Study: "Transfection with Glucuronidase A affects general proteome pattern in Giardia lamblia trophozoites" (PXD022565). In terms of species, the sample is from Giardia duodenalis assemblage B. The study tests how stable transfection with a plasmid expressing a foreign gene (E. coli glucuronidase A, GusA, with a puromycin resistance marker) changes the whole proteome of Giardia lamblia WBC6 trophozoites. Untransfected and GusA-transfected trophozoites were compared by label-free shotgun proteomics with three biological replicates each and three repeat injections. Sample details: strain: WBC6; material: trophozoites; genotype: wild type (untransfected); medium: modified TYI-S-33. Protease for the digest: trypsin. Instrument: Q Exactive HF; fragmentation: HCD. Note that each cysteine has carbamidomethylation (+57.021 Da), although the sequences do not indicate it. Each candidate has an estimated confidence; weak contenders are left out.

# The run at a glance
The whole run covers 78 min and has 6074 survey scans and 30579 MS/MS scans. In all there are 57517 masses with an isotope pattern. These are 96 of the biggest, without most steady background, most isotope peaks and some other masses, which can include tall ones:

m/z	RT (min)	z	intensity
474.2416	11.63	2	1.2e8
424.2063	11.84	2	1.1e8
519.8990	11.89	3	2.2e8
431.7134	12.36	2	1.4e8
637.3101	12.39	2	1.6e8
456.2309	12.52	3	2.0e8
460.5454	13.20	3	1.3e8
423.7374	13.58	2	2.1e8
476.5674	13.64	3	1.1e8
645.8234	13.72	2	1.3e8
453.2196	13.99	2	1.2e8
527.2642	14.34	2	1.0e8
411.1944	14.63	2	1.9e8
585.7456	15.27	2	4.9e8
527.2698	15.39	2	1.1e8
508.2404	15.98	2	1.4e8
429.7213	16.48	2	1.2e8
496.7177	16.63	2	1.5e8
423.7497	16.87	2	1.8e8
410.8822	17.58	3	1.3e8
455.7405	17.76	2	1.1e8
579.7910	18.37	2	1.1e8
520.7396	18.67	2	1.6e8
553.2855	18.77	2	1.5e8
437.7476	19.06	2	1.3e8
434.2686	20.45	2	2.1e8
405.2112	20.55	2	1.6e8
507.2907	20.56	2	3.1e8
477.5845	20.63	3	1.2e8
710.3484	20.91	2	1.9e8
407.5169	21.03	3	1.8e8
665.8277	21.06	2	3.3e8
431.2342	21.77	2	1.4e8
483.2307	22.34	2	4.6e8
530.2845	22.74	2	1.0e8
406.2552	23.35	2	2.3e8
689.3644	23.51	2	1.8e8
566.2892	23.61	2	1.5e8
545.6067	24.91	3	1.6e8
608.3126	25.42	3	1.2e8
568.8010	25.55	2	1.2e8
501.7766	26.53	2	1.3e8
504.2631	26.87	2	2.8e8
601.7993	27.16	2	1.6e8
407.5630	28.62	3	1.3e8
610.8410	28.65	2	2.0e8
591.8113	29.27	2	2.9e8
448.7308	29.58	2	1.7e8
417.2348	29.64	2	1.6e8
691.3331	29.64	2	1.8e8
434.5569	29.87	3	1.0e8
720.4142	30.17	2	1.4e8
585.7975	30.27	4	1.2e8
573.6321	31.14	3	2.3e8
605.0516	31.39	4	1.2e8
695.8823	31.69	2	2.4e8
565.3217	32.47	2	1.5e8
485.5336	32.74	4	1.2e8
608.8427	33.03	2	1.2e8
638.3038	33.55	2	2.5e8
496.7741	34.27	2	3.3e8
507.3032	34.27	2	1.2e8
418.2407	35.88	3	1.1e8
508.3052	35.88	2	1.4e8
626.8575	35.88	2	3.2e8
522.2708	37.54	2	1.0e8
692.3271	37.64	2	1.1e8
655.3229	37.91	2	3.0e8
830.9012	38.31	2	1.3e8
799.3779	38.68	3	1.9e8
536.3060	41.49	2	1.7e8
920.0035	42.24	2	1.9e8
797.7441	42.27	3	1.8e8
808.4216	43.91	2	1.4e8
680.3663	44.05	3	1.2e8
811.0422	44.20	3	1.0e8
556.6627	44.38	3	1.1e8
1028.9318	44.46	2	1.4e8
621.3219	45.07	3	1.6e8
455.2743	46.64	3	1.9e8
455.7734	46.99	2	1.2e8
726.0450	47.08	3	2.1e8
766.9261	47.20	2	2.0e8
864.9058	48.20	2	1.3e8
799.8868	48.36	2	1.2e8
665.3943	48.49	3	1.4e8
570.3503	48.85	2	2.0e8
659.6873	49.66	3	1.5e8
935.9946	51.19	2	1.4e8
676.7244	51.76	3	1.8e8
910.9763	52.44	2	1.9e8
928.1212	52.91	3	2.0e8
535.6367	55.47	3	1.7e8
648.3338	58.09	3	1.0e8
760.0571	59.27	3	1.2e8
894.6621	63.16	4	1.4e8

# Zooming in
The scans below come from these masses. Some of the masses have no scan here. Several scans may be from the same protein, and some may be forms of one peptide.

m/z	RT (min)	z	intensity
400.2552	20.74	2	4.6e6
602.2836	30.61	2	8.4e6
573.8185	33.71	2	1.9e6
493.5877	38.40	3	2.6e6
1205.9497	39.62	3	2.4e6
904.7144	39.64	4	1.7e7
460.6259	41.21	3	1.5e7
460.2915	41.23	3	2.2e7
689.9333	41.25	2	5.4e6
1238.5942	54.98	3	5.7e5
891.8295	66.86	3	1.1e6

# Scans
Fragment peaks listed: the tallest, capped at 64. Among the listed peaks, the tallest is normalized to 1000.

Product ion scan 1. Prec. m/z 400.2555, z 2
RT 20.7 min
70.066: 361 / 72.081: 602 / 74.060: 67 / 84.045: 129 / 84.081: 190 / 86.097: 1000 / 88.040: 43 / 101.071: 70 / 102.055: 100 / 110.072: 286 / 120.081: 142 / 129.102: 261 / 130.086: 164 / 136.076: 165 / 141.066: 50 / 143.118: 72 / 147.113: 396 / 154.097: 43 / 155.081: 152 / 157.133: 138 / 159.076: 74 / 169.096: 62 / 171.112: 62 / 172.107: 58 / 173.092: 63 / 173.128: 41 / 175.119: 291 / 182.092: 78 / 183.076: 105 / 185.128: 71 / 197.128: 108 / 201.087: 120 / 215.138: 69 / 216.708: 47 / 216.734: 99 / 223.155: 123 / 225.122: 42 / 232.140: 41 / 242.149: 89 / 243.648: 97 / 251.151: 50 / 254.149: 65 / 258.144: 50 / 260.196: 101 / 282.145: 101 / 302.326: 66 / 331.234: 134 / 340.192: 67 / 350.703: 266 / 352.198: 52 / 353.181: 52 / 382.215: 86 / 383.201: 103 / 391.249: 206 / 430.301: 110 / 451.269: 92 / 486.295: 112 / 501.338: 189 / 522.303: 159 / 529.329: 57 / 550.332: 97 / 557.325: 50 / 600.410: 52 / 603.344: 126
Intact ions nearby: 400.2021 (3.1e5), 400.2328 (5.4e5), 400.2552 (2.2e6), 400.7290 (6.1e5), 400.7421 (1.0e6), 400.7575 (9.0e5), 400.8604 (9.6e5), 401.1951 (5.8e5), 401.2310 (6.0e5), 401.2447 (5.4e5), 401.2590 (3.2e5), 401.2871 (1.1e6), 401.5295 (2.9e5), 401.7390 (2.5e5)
Best match: QAVAVAIK - confident
Protein: H/ACA ribonucleoprotein complex subunit 2 (QR46_1426, A0A132NWU7)
Labelled peaks:
Imm-V: 72.08
Imm-Q-NH3: 84.05
Imm-K-NH3: 84.08
Imm-L/I: 86.10
a1: 101.07
y1-H2O: 129.10
y1-NH3: 130.09
int AV-CO: 143.12
y1: 147.11
int AI-CO: 157.13
int AV: 171.11
a2: 172.11
b2-H2O: 182.09
b2-NH3: 183.08
int AI: 185.13
int AVA: 242.15
y2: 260.20
b3-NH3: 282.15
y3: 331.23
b4-H2O: 352.20
b4-NH3: 353.18
precursor-H2O^2+: 391.25
y4: 430.30
b5-H2O: 451.27
y5: 501.34
b6-H2O: 522.30
y6: 600.41

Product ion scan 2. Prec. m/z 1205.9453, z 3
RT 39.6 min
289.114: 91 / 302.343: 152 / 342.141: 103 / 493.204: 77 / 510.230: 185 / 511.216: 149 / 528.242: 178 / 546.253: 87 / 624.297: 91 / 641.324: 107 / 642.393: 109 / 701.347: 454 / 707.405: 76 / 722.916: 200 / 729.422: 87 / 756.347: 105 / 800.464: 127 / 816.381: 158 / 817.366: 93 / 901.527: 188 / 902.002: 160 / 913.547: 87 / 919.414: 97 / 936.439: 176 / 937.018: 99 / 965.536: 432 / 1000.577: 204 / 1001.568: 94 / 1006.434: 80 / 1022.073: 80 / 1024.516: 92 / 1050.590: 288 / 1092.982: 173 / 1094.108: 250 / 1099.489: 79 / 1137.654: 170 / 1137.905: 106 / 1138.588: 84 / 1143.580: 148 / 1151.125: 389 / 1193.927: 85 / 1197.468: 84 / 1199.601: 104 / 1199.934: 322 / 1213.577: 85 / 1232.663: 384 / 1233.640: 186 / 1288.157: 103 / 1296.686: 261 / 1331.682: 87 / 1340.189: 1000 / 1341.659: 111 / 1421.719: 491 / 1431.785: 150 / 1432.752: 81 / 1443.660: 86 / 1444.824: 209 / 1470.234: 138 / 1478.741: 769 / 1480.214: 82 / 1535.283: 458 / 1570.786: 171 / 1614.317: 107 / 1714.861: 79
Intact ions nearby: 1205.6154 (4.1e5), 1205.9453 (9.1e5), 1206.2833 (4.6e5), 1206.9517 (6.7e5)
Best match: SVSNSALNYSQYNSGLGASNRPPIHSIASPIAVSR picked at isotope +1 - confident
Labelled peaks:
int SNS: 289.11
int NYSQ: 493.20
b6-H2O: 528.24
b6: 546.25
b7-H2O: 641.32
y6: 642.39
y14^2+: 722.92
y7: 729.42
b8-NH3: 756.35
y8: 800.46
y9: 913.55
b9-NH3: 919.41
b9: 936.44
y18^2+: 937.02
y19^2+: 965.54
y10: 1000.58
b10-NH3: 1006.43
y20^2+: 1022.07
y21^2+: 1050.59
y22^2+: 1094.11
y11: 1137.65
y33^3+: 1143.58
y23^2+: 1151.13
precursor-H2O^3+: 1199.60
precursor-NH3^3+: 1199.93
y24^2+: 1232.66
y25-NH3^2+: 1288.16
y25^2+: 1296.69
y26-NH3^2+: 1331.68
y26^2+: 1340.19
y27^2+: 1421.72
y14: 1444.82
y28-NH3^2+: 1470.23
y28^2+: 1478.74
y29^2+: 1535.28
y30^2+: 1570.79
y31^2+: 1614.32
y33^2+: 1714.86

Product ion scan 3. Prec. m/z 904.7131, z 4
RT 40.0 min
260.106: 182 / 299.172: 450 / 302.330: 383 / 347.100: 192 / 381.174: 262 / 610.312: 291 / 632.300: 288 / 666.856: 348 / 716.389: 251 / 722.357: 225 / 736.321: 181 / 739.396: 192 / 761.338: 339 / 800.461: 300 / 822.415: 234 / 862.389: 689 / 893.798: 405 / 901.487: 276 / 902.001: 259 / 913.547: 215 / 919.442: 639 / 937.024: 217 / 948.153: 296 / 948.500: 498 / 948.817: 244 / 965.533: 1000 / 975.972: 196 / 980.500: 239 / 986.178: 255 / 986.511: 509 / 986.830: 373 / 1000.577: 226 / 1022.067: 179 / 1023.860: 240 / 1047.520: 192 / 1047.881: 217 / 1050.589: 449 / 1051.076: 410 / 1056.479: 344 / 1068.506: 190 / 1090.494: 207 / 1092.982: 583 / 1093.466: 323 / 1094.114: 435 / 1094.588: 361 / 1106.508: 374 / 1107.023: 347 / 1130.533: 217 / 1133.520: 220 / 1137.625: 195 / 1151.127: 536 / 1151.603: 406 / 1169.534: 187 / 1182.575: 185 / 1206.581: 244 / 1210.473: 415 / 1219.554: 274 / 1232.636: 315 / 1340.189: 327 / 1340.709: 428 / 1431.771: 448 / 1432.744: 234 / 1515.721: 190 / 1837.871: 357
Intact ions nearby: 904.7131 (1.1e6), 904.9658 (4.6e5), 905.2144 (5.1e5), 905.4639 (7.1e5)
Best match: SVSNSALNYSQYNSGLGASNRPPIHSIASPIAVSR picked at isotope +1 - fairly confident
Labelled peaks:
int ALN: 299.17
y8: 800.46
y26^3+: 893.80
y9: 913.55
y18^2+: 937.02
y27^3+: 948.15
y19^2+: 965.53
y28^3+: 986.18
y28^3+ M+1: 986.51
y10: 1000.58
y20^2+: 1022.07
y29^3+: 1023.86
y21^2+: 1050.59
y22^2+: 1094.11
b11-H2O: 1133.52
y11: 1137.63
y23^2+: 1151.13
y24^2+: 1232.64
y26^2+: 1340.19

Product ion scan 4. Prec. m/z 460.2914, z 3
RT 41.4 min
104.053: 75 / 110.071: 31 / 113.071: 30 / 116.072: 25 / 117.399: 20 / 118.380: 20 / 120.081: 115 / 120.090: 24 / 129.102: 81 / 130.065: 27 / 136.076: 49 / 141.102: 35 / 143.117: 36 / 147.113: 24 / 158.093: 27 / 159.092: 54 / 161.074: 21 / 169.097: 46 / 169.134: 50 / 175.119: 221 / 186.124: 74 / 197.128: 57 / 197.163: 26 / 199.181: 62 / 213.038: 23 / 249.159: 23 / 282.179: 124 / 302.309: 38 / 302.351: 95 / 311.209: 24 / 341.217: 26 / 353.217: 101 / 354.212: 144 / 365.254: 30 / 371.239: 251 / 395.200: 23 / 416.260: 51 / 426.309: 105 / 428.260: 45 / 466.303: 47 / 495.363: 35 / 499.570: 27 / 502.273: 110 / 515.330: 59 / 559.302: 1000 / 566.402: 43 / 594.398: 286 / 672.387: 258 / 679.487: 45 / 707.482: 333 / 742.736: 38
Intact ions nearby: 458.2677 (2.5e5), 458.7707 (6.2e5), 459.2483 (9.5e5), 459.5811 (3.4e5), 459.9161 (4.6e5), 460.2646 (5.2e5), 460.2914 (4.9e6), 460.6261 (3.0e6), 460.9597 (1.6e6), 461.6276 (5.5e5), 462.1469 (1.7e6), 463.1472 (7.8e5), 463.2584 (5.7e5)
Best match: KIIAPALIGMPVR - confident
Labelled peaks:
Imm-M: 104.05
int AP-CO: 141.10
y1-NH3: 158.09
int AP: 169.10
b3-H2O^2+: 169.13
y1: 175.12
y3^2+: 186.12
int PV: 197.13
int IAP: 282.18
int IAPA: 353.22
y3-NH3: 354.21
y3: 371.24
b4: 426.31
y5: 559.30
a6: 566.40
b6: 594.40
y6: 672.39
a7: 679.49
b7: 707.48

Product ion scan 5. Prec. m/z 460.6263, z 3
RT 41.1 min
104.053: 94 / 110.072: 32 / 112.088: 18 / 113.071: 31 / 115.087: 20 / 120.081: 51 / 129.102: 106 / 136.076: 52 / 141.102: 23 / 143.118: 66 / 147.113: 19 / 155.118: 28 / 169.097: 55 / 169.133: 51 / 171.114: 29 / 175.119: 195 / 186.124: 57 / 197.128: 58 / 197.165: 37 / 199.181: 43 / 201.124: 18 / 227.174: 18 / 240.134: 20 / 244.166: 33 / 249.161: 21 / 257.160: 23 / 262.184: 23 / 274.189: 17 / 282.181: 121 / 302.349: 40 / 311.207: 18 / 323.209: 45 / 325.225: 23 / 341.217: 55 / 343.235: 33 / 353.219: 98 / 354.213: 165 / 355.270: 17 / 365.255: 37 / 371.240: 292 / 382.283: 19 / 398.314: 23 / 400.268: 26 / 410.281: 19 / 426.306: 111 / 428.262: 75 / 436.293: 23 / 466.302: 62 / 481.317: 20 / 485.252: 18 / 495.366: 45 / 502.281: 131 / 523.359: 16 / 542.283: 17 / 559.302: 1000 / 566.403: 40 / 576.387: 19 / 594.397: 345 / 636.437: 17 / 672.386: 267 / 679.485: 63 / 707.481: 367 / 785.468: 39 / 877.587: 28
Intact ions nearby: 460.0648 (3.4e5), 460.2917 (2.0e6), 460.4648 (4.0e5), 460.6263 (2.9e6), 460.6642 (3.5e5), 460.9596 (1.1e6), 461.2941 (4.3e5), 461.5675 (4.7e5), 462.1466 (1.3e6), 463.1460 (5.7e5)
Best match: KIIAPALIGMPVR picked at isotope +1 - confident
Labelled peaks:
Imm-M: 104.05
Imm-R-NH3: 112.09
int AP-CO: 141.10
int IG-CO: 143.12
int AP: 169.10
b3-H2O^2+: 169.13
int IG: 171.11
y1: 175.12
y3^2+: 186.12
int PV: 197.13
int II-CO: 199.18
int II: 227.17
int APA: 240.13
y2-NH3: 257.16
b5^2+: 262.18
y2: 274.19
int IAP: 282.18
int IAPA: 353.22
y3-NH3: 354.21
b3: 355.27
y3: 371.24
a4: 398.31
b4: 426.31
y4-NH3: 485.25
a5: 495.37
y4: 502.28
b5: 523.36
y5: 559.30
a6: 566.40
b6-H2O: 576.39
b6: 594.40
y6: 672.39
a7: 679.49
b7: 707.48
y7: 785.47
b9: 877.59

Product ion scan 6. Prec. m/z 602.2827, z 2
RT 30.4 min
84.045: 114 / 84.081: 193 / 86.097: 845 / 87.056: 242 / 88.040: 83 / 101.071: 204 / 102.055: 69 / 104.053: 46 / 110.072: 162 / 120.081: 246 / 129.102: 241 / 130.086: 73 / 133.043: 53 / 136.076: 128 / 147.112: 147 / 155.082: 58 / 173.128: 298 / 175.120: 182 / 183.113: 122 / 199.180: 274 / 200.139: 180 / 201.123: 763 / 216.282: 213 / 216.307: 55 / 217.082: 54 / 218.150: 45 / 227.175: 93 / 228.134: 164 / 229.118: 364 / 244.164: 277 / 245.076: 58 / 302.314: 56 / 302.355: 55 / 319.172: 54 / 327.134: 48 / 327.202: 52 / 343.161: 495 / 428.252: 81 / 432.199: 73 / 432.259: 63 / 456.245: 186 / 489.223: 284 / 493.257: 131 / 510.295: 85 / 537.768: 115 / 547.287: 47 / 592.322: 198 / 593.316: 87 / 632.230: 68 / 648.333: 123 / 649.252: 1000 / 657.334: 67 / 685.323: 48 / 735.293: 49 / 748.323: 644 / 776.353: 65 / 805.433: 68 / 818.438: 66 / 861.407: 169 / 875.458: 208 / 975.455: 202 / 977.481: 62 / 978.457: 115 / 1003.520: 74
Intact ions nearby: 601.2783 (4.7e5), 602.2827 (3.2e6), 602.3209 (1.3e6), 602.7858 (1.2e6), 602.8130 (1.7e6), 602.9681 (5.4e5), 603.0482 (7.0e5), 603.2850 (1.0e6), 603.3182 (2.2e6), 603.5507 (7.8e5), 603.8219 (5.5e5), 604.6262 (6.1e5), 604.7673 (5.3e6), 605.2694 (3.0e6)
Best match: DLNLVCGPCR - confident
Labelled peaks:
Imm-L/I: 86.10
Imm-N: 87.06
a1: 88.04
Imm-C(cam): 133.04
int GP: 155.08
y1: 175.12
int LN-CO: 200.14
a2: 201.12
int LN: 228.13
b2: 229.12
int NLV: 327.20
b3: 343.16
a4: 428.25
y3: 432.20
b4: 456.25
y4: 489.22
y5-NH3: 632.23
y5: 649.25
y6: 748.32
y7: 861.41
y8: 975.46

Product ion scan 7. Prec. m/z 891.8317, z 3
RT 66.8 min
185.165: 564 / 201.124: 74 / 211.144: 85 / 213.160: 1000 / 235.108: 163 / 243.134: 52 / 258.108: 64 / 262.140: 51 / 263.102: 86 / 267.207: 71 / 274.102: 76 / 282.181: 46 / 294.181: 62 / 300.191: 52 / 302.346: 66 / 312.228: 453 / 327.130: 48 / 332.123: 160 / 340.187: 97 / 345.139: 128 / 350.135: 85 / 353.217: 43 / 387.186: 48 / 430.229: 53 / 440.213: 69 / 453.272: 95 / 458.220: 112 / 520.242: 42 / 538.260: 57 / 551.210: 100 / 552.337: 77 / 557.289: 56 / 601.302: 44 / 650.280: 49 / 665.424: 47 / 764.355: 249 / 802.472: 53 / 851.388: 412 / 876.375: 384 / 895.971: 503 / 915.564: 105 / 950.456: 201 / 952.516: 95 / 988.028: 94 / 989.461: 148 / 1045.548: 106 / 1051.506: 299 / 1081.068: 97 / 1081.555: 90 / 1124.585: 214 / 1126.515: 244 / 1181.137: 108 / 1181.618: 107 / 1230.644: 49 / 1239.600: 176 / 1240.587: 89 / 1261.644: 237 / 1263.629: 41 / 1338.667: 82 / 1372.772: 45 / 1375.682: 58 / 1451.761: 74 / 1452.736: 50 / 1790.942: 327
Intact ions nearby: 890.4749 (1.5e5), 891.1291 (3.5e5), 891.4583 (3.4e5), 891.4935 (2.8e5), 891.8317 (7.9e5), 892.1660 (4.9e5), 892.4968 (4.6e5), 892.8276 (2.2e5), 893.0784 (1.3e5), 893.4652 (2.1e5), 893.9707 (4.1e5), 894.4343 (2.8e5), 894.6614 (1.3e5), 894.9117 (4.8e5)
Best match: LVVLSADALPLELVLHLPEVCEDK picked at isotope +1 - fairly confident
Protein: H/ACA ribonucleoprotein complex subunit 2 (QR46_1426, A0A132NWU7)
Labelled peaks:
a2: 185.17
int LS: 201.12
int LP: 211.14
b2: 213.16
int LE: 243.13
int ADA: 258.11
y2: 262.14
int SAD: 274.10
int ALP: 282.18
int VLS: 300.19
b3: 312.23
int PLE: 340.19
int SADA: 345.14
int LSAD: 387.19
int LPLE: 453.27
y4: 551.21
int PLELV: 552.34
y5: 650.28
int PLELVL: 665.42
y7: 876.38
y15^2+: 895.97
y16^2+: 952.52
y17^2+: 988.03
y8: 989.46
y18^2+: 1045.55
y19^2+: 1081.07
y20^2+: 1124.59
y9: 1126.52
y21^2+: 1181.14
y22^2+: 1230.64
y10: 1239.60
y11: 1338.67
y12: 1451.76
y15: 1790.94

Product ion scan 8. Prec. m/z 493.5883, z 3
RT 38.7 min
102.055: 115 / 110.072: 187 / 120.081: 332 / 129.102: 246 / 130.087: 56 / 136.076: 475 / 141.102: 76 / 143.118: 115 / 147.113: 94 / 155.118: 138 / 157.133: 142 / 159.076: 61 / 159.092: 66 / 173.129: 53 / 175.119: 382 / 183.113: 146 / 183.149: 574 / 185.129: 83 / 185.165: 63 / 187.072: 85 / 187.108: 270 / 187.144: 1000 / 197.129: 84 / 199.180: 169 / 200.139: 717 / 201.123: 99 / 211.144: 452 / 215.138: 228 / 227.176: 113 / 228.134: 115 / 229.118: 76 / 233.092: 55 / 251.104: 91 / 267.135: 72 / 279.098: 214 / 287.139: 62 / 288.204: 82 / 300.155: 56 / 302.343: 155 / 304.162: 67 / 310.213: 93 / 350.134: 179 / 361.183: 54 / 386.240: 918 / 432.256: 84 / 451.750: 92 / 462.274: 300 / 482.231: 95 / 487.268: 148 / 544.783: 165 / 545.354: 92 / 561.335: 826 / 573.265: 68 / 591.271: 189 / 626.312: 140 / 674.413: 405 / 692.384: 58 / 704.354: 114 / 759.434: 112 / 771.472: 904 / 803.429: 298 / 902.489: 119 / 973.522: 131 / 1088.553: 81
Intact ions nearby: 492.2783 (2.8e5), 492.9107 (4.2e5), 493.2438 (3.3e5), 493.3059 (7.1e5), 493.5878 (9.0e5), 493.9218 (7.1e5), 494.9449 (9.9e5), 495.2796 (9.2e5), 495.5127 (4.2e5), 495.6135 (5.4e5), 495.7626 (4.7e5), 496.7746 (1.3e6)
Best match: NIYDAVEELKER - confident
Labelled peaks:
Imm-E: 102.06
Imm-Y: 136.08
y1: 175.12
a2: 200.14
b2: 228.13
y2-NH3: 287.14
int AVE: 300.16
y2: 304.16
int YDA: 350.13
y3: 432.26
y7^2+: 451.75
y8^2+: 487.27
y9^2+: 544.78
y10^2+: 626.31
y6: 803.43
y7: 902.49
y8: 973.52
y9: 1088.55

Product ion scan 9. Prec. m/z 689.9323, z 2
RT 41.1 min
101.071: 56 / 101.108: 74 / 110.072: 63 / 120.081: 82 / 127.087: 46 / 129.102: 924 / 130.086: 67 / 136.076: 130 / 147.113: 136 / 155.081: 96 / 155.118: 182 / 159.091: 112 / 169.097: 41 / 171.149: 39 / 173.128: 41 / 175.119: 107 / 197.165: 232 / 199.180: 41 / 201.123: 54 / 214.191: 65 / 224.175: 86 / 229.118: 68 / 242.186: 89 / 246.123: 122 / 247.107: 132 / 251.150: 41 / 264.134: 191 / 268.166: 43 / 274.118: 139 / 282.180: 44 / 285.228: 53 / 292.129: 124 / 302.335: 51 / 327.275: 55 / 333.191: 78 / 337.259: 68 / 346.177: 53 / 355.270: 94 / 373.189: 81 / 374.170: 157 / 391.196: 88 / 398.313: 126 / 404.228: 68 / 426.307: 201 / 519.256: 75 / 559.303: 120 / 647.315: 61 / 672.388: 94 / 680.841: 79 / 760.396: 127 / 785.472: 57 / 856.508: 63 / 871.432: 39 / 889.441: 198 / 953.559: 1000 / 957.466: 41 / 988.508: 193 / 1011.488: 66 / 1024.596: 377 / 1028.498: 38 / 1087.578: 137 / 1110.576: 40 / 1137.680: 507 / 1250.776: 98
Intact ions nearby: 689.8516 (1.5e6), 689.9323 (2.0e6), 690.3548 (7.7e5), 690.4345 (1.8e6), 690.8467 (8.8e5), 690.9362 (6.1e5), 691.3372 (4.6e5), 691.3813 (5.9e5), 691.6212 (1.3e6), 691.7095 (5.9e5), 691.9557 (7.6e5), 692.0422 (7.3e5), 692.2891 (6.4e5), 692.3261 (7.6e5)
The same neutral mass as scan 4, at another charge and at about the same time. Shared peaks include that scan's b4, y1, y5 and y6.
Best match: KIIAPALIGMPVR - confident
Labelled peaks:
a1: 101.11
y1: 175.12
a2: 214.19
b2-H2O: 224.18
b2: 242.19
int IAP: 282.18
a3: 327.28
b3-H2O: 337.26
b3: 355.27
a4: 398.31
b4: 426.31
y5: 559.30
y6: 672.39
y7: 785.47
y8: 856.51
y9: 953.56
y10: 1024.60
y11: 1137.68
y12: 1250.78
Apparently also in the isolation window: QYVVELQDAWK (2+), giving y1 147.11, b2 292.13, y2 333.19, b3 391.20, y3 404.23, y4 519.26, y5 647.32, y6 760.40, y7 889.44, y8 988.51, y9 1087.58

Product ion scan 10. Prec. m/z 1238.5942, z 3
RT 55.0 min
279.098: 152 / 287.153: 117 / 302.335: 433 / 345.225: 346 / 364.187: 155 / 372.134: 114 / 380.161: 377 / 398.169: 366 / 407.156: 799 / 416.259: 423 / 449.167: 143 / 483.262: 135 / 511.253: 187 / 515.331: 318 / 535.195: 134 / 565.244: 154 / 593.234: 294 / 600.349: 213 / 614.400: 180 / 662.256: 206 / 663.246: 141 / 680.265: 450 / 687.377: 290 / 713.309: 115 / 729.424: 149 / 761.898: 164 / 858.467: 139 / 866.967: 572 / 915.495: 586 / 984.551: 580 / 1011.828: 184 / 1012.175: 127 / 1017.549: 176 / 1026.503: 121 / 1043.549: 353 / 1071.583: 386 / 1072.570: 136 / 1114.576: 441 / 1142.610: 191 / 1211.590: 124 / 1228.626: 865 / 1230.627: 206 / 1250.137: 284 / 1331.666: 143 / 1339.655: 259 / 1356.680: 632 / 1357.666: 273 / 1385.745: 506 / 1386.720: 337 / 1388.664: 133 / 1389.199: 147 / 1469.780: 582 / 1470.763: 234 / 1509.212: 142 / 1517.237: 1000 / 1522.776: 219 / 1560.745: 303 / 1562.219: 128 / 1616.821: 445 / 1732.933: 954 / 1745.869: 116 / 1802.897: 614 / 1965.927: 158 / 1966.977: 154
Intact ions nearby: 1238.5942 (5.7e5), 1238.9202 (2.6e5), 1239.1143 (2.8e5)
Best match: YDQWSPCNYGFNFSTIPLHGVSASPSISPGASLR picked at isotope +1 - fairly confident
Labelled peaks:
b2: 279.10
int PCN: 372.13
b3: 407.16
int PCNY: 535.20
b4: 593.23
y6: 600.35
b5-H2O: 662.26
b5-NH3: 663.25
b5: 680.27
y7: 687.38
y16^2+: 761.90
y18-NH3^2+: 858.47
y18^2+: 866.97
y10: 984.55
y21^2+: 1017.55
y11: 1071.58
y12: 1142.61
y25^2+: 1250.14
y26^2+: 1331.67
y15: 1385.75
y29^2+: 1517.24
y16: 1522.78
y30^2+: 1560.75
y18: 1732.93

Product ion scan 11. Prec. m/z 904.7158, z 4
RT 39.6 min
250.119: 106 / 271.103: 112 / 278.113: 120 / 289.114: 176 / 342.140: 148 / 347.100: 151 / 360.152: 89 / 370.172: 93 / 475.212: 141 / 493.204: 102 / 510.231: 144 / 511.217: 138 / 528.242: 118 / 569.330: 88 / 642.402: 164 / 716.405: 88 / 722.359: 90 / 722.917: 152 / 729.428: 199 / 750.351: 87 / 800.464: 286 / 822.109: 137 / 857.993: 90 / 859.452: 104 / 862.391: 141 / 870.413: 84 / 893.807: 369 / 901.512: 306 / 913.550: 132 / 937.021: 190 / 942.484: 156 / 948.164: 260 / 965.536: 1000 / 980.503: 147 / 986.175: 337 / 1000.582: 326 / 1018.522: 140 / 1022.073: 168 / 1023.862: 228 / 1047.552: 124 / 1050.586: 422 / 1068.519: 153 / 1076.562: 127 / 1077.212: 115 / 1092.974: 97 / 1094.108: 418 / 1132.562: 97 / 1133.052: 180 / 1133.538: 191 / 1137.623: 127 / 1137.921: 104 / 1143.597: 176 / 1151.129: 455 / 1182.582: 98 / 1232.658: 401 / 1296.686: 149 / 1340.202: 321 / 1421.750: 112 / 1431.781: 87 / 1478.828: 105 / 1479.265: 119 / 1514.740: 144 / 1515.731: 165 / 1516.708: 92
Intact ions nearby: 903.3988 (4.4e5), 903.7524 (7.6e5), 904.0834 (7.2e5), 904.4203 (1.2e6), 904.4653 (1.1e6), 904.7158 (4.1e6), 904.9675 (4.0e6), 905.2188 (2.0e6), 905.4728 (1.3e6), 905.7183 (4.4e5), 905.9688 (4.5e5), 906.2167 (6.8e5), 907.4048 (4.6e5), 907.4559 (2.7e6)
Best match: SVSNSALNYSQYNSGLGASNRPPIHSIASPIAVSR picked at isotope +1 - fairly confident
Labelled peaks:
int NY-CO: 250.12
int SNS-H2O: 271.10
int NY: 278.11
int SNS: 289.11
int SNSA: 360.15
b4-H2O: 370.17
b5: 475.21
int NYSQ: 493.20
b6-H2O: 528.24
y11^2+: 569.33
y6: 642.40
y14^2+: 722.92
y7: 729.43
y8: 800.46
y24^3+: 822.11
y16^2+: 857.99
y26^3+: 893.81
y17^2+: 901.51
y9: 913.55
y18^2+: 937.02
y27^3+: 948.16
y19^2+: 965.54
y28^3+: 986.18
y10: 1000.58
y20^2+: 1022.07
y29^3+: 1023.86
y30^3+: 1047.55
y21^2+: 1050.59
y31^3+: 1076.56
y22^2+: 1094.11
b11-H2O: 1133.54
y11: 1137.62
y33^3+: 1143.60
y23^2+: 1151.13
y24^2+: 1232.66
y25^2+: 1296.69
y26^2+: 1340.20
y27^2+: 1421.75

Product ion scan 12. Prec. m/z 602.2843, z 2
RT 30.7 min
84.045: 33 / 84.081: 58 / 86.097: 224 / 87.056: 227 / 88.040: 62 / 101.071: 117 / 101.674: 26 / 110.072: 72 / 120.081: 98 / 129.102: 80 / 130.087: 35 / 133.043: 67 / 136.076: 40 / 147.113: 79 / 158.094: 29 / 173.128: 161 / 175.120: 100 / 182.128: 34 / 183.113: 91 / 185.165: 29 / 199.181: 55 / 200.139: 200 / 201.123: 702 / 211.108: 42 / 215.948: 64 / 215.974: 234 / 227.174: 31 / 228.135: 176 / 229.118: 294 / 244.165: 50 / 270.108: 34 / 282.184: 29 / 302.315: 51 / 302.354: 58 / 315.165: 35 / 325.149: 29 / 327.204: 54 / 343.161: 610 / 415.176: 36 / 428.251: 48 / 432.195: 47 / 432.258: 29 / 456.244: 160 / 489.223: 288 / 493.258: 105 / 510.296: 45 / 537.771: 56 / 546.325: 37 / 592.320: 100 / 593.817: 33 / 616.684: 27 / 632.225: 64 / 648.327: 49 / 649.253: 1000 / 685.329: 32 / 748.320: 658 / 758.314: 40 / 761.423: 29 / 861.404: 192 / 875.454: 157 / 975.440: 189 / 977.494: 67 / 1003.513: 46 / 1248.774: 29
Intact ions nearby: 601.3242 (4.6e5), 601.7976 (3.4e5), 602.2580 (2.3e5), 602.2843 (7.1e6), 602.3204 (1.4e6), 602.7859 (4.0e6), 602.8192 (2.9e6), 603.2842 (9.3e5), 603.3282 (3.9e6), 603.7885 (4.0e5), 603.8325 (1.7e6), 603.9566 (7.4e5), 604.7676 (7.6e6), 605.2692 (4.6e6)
Same precursor as scan 6 and at about the same time. The peaks in common include scan 6's b3, b4, y1, y4, y5, y6, y7 and y8.
Best match: DLNLVCGPCR - confident
Labelled peaks:
Imm-L/I: 86.10
Imm-N: 87.06
a1: 88.04
Imm-C(cam): 133.04
y1-NH3: 158.09
y1: 175.12
int LN-CO: 200.14
a2: 201.12
b2-H2O: 211.11
int LN: 228.14
b2: 229.12
a3: 315.17
b3-H2O: 325.15
int NLV: 327.20
b3: 343.16
y3-NH3: 415.18
a4: 428.25
b4: 456.24
y4: 489.22
y5-NH3: 632.23
y5: 649.25
y6: 748.32
y7: 861.40
y8: 975.44

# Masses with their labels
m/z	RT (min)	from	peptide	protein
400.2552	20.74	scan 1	QAVAVAIK	H/ACA ribonucleoprotein complex subunit 2 (A0A132NWU7)
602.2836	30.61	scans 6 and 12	DLNLVCGPCR	-
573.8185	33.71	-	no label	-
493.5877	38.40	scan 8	NIYDAVEELKER	-
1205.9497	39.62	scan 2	SVSNSALNYSQYNSGLGASNRPPIHSIASPIAVSR picked at isotope +1	-
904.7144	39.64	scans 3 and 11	SVSNSALNYSQYNSGLGASNRPPIHSIASPIAVSR picked at isotope +1	-
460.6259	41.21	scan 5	KIIAPALIGMPVR picked at isotope +1	-
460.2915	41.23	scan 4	KIIAPALIGMPVR	-
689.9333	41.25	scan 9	KIIAPALIGMPVR	-
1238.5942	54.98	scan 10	YDQWSPCNYGFNFSTIPLHGVSASPSISPGASLR picked at isotope +1	-
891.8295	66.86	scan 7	LVVLSADALPLELVLHLPEVCEDK picked at isotope +1	H/ACA ribonucleoprotein complex subunit 2 (A0A132NWU7)

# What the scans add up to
- Scans 1 and 7: 2 peptides of H/ACA ribonucleoprotein complex subunit 2 (QR46_1426, A0A132NWU7). These scans cover residues 49-72 and 94-101 of its 122 residues.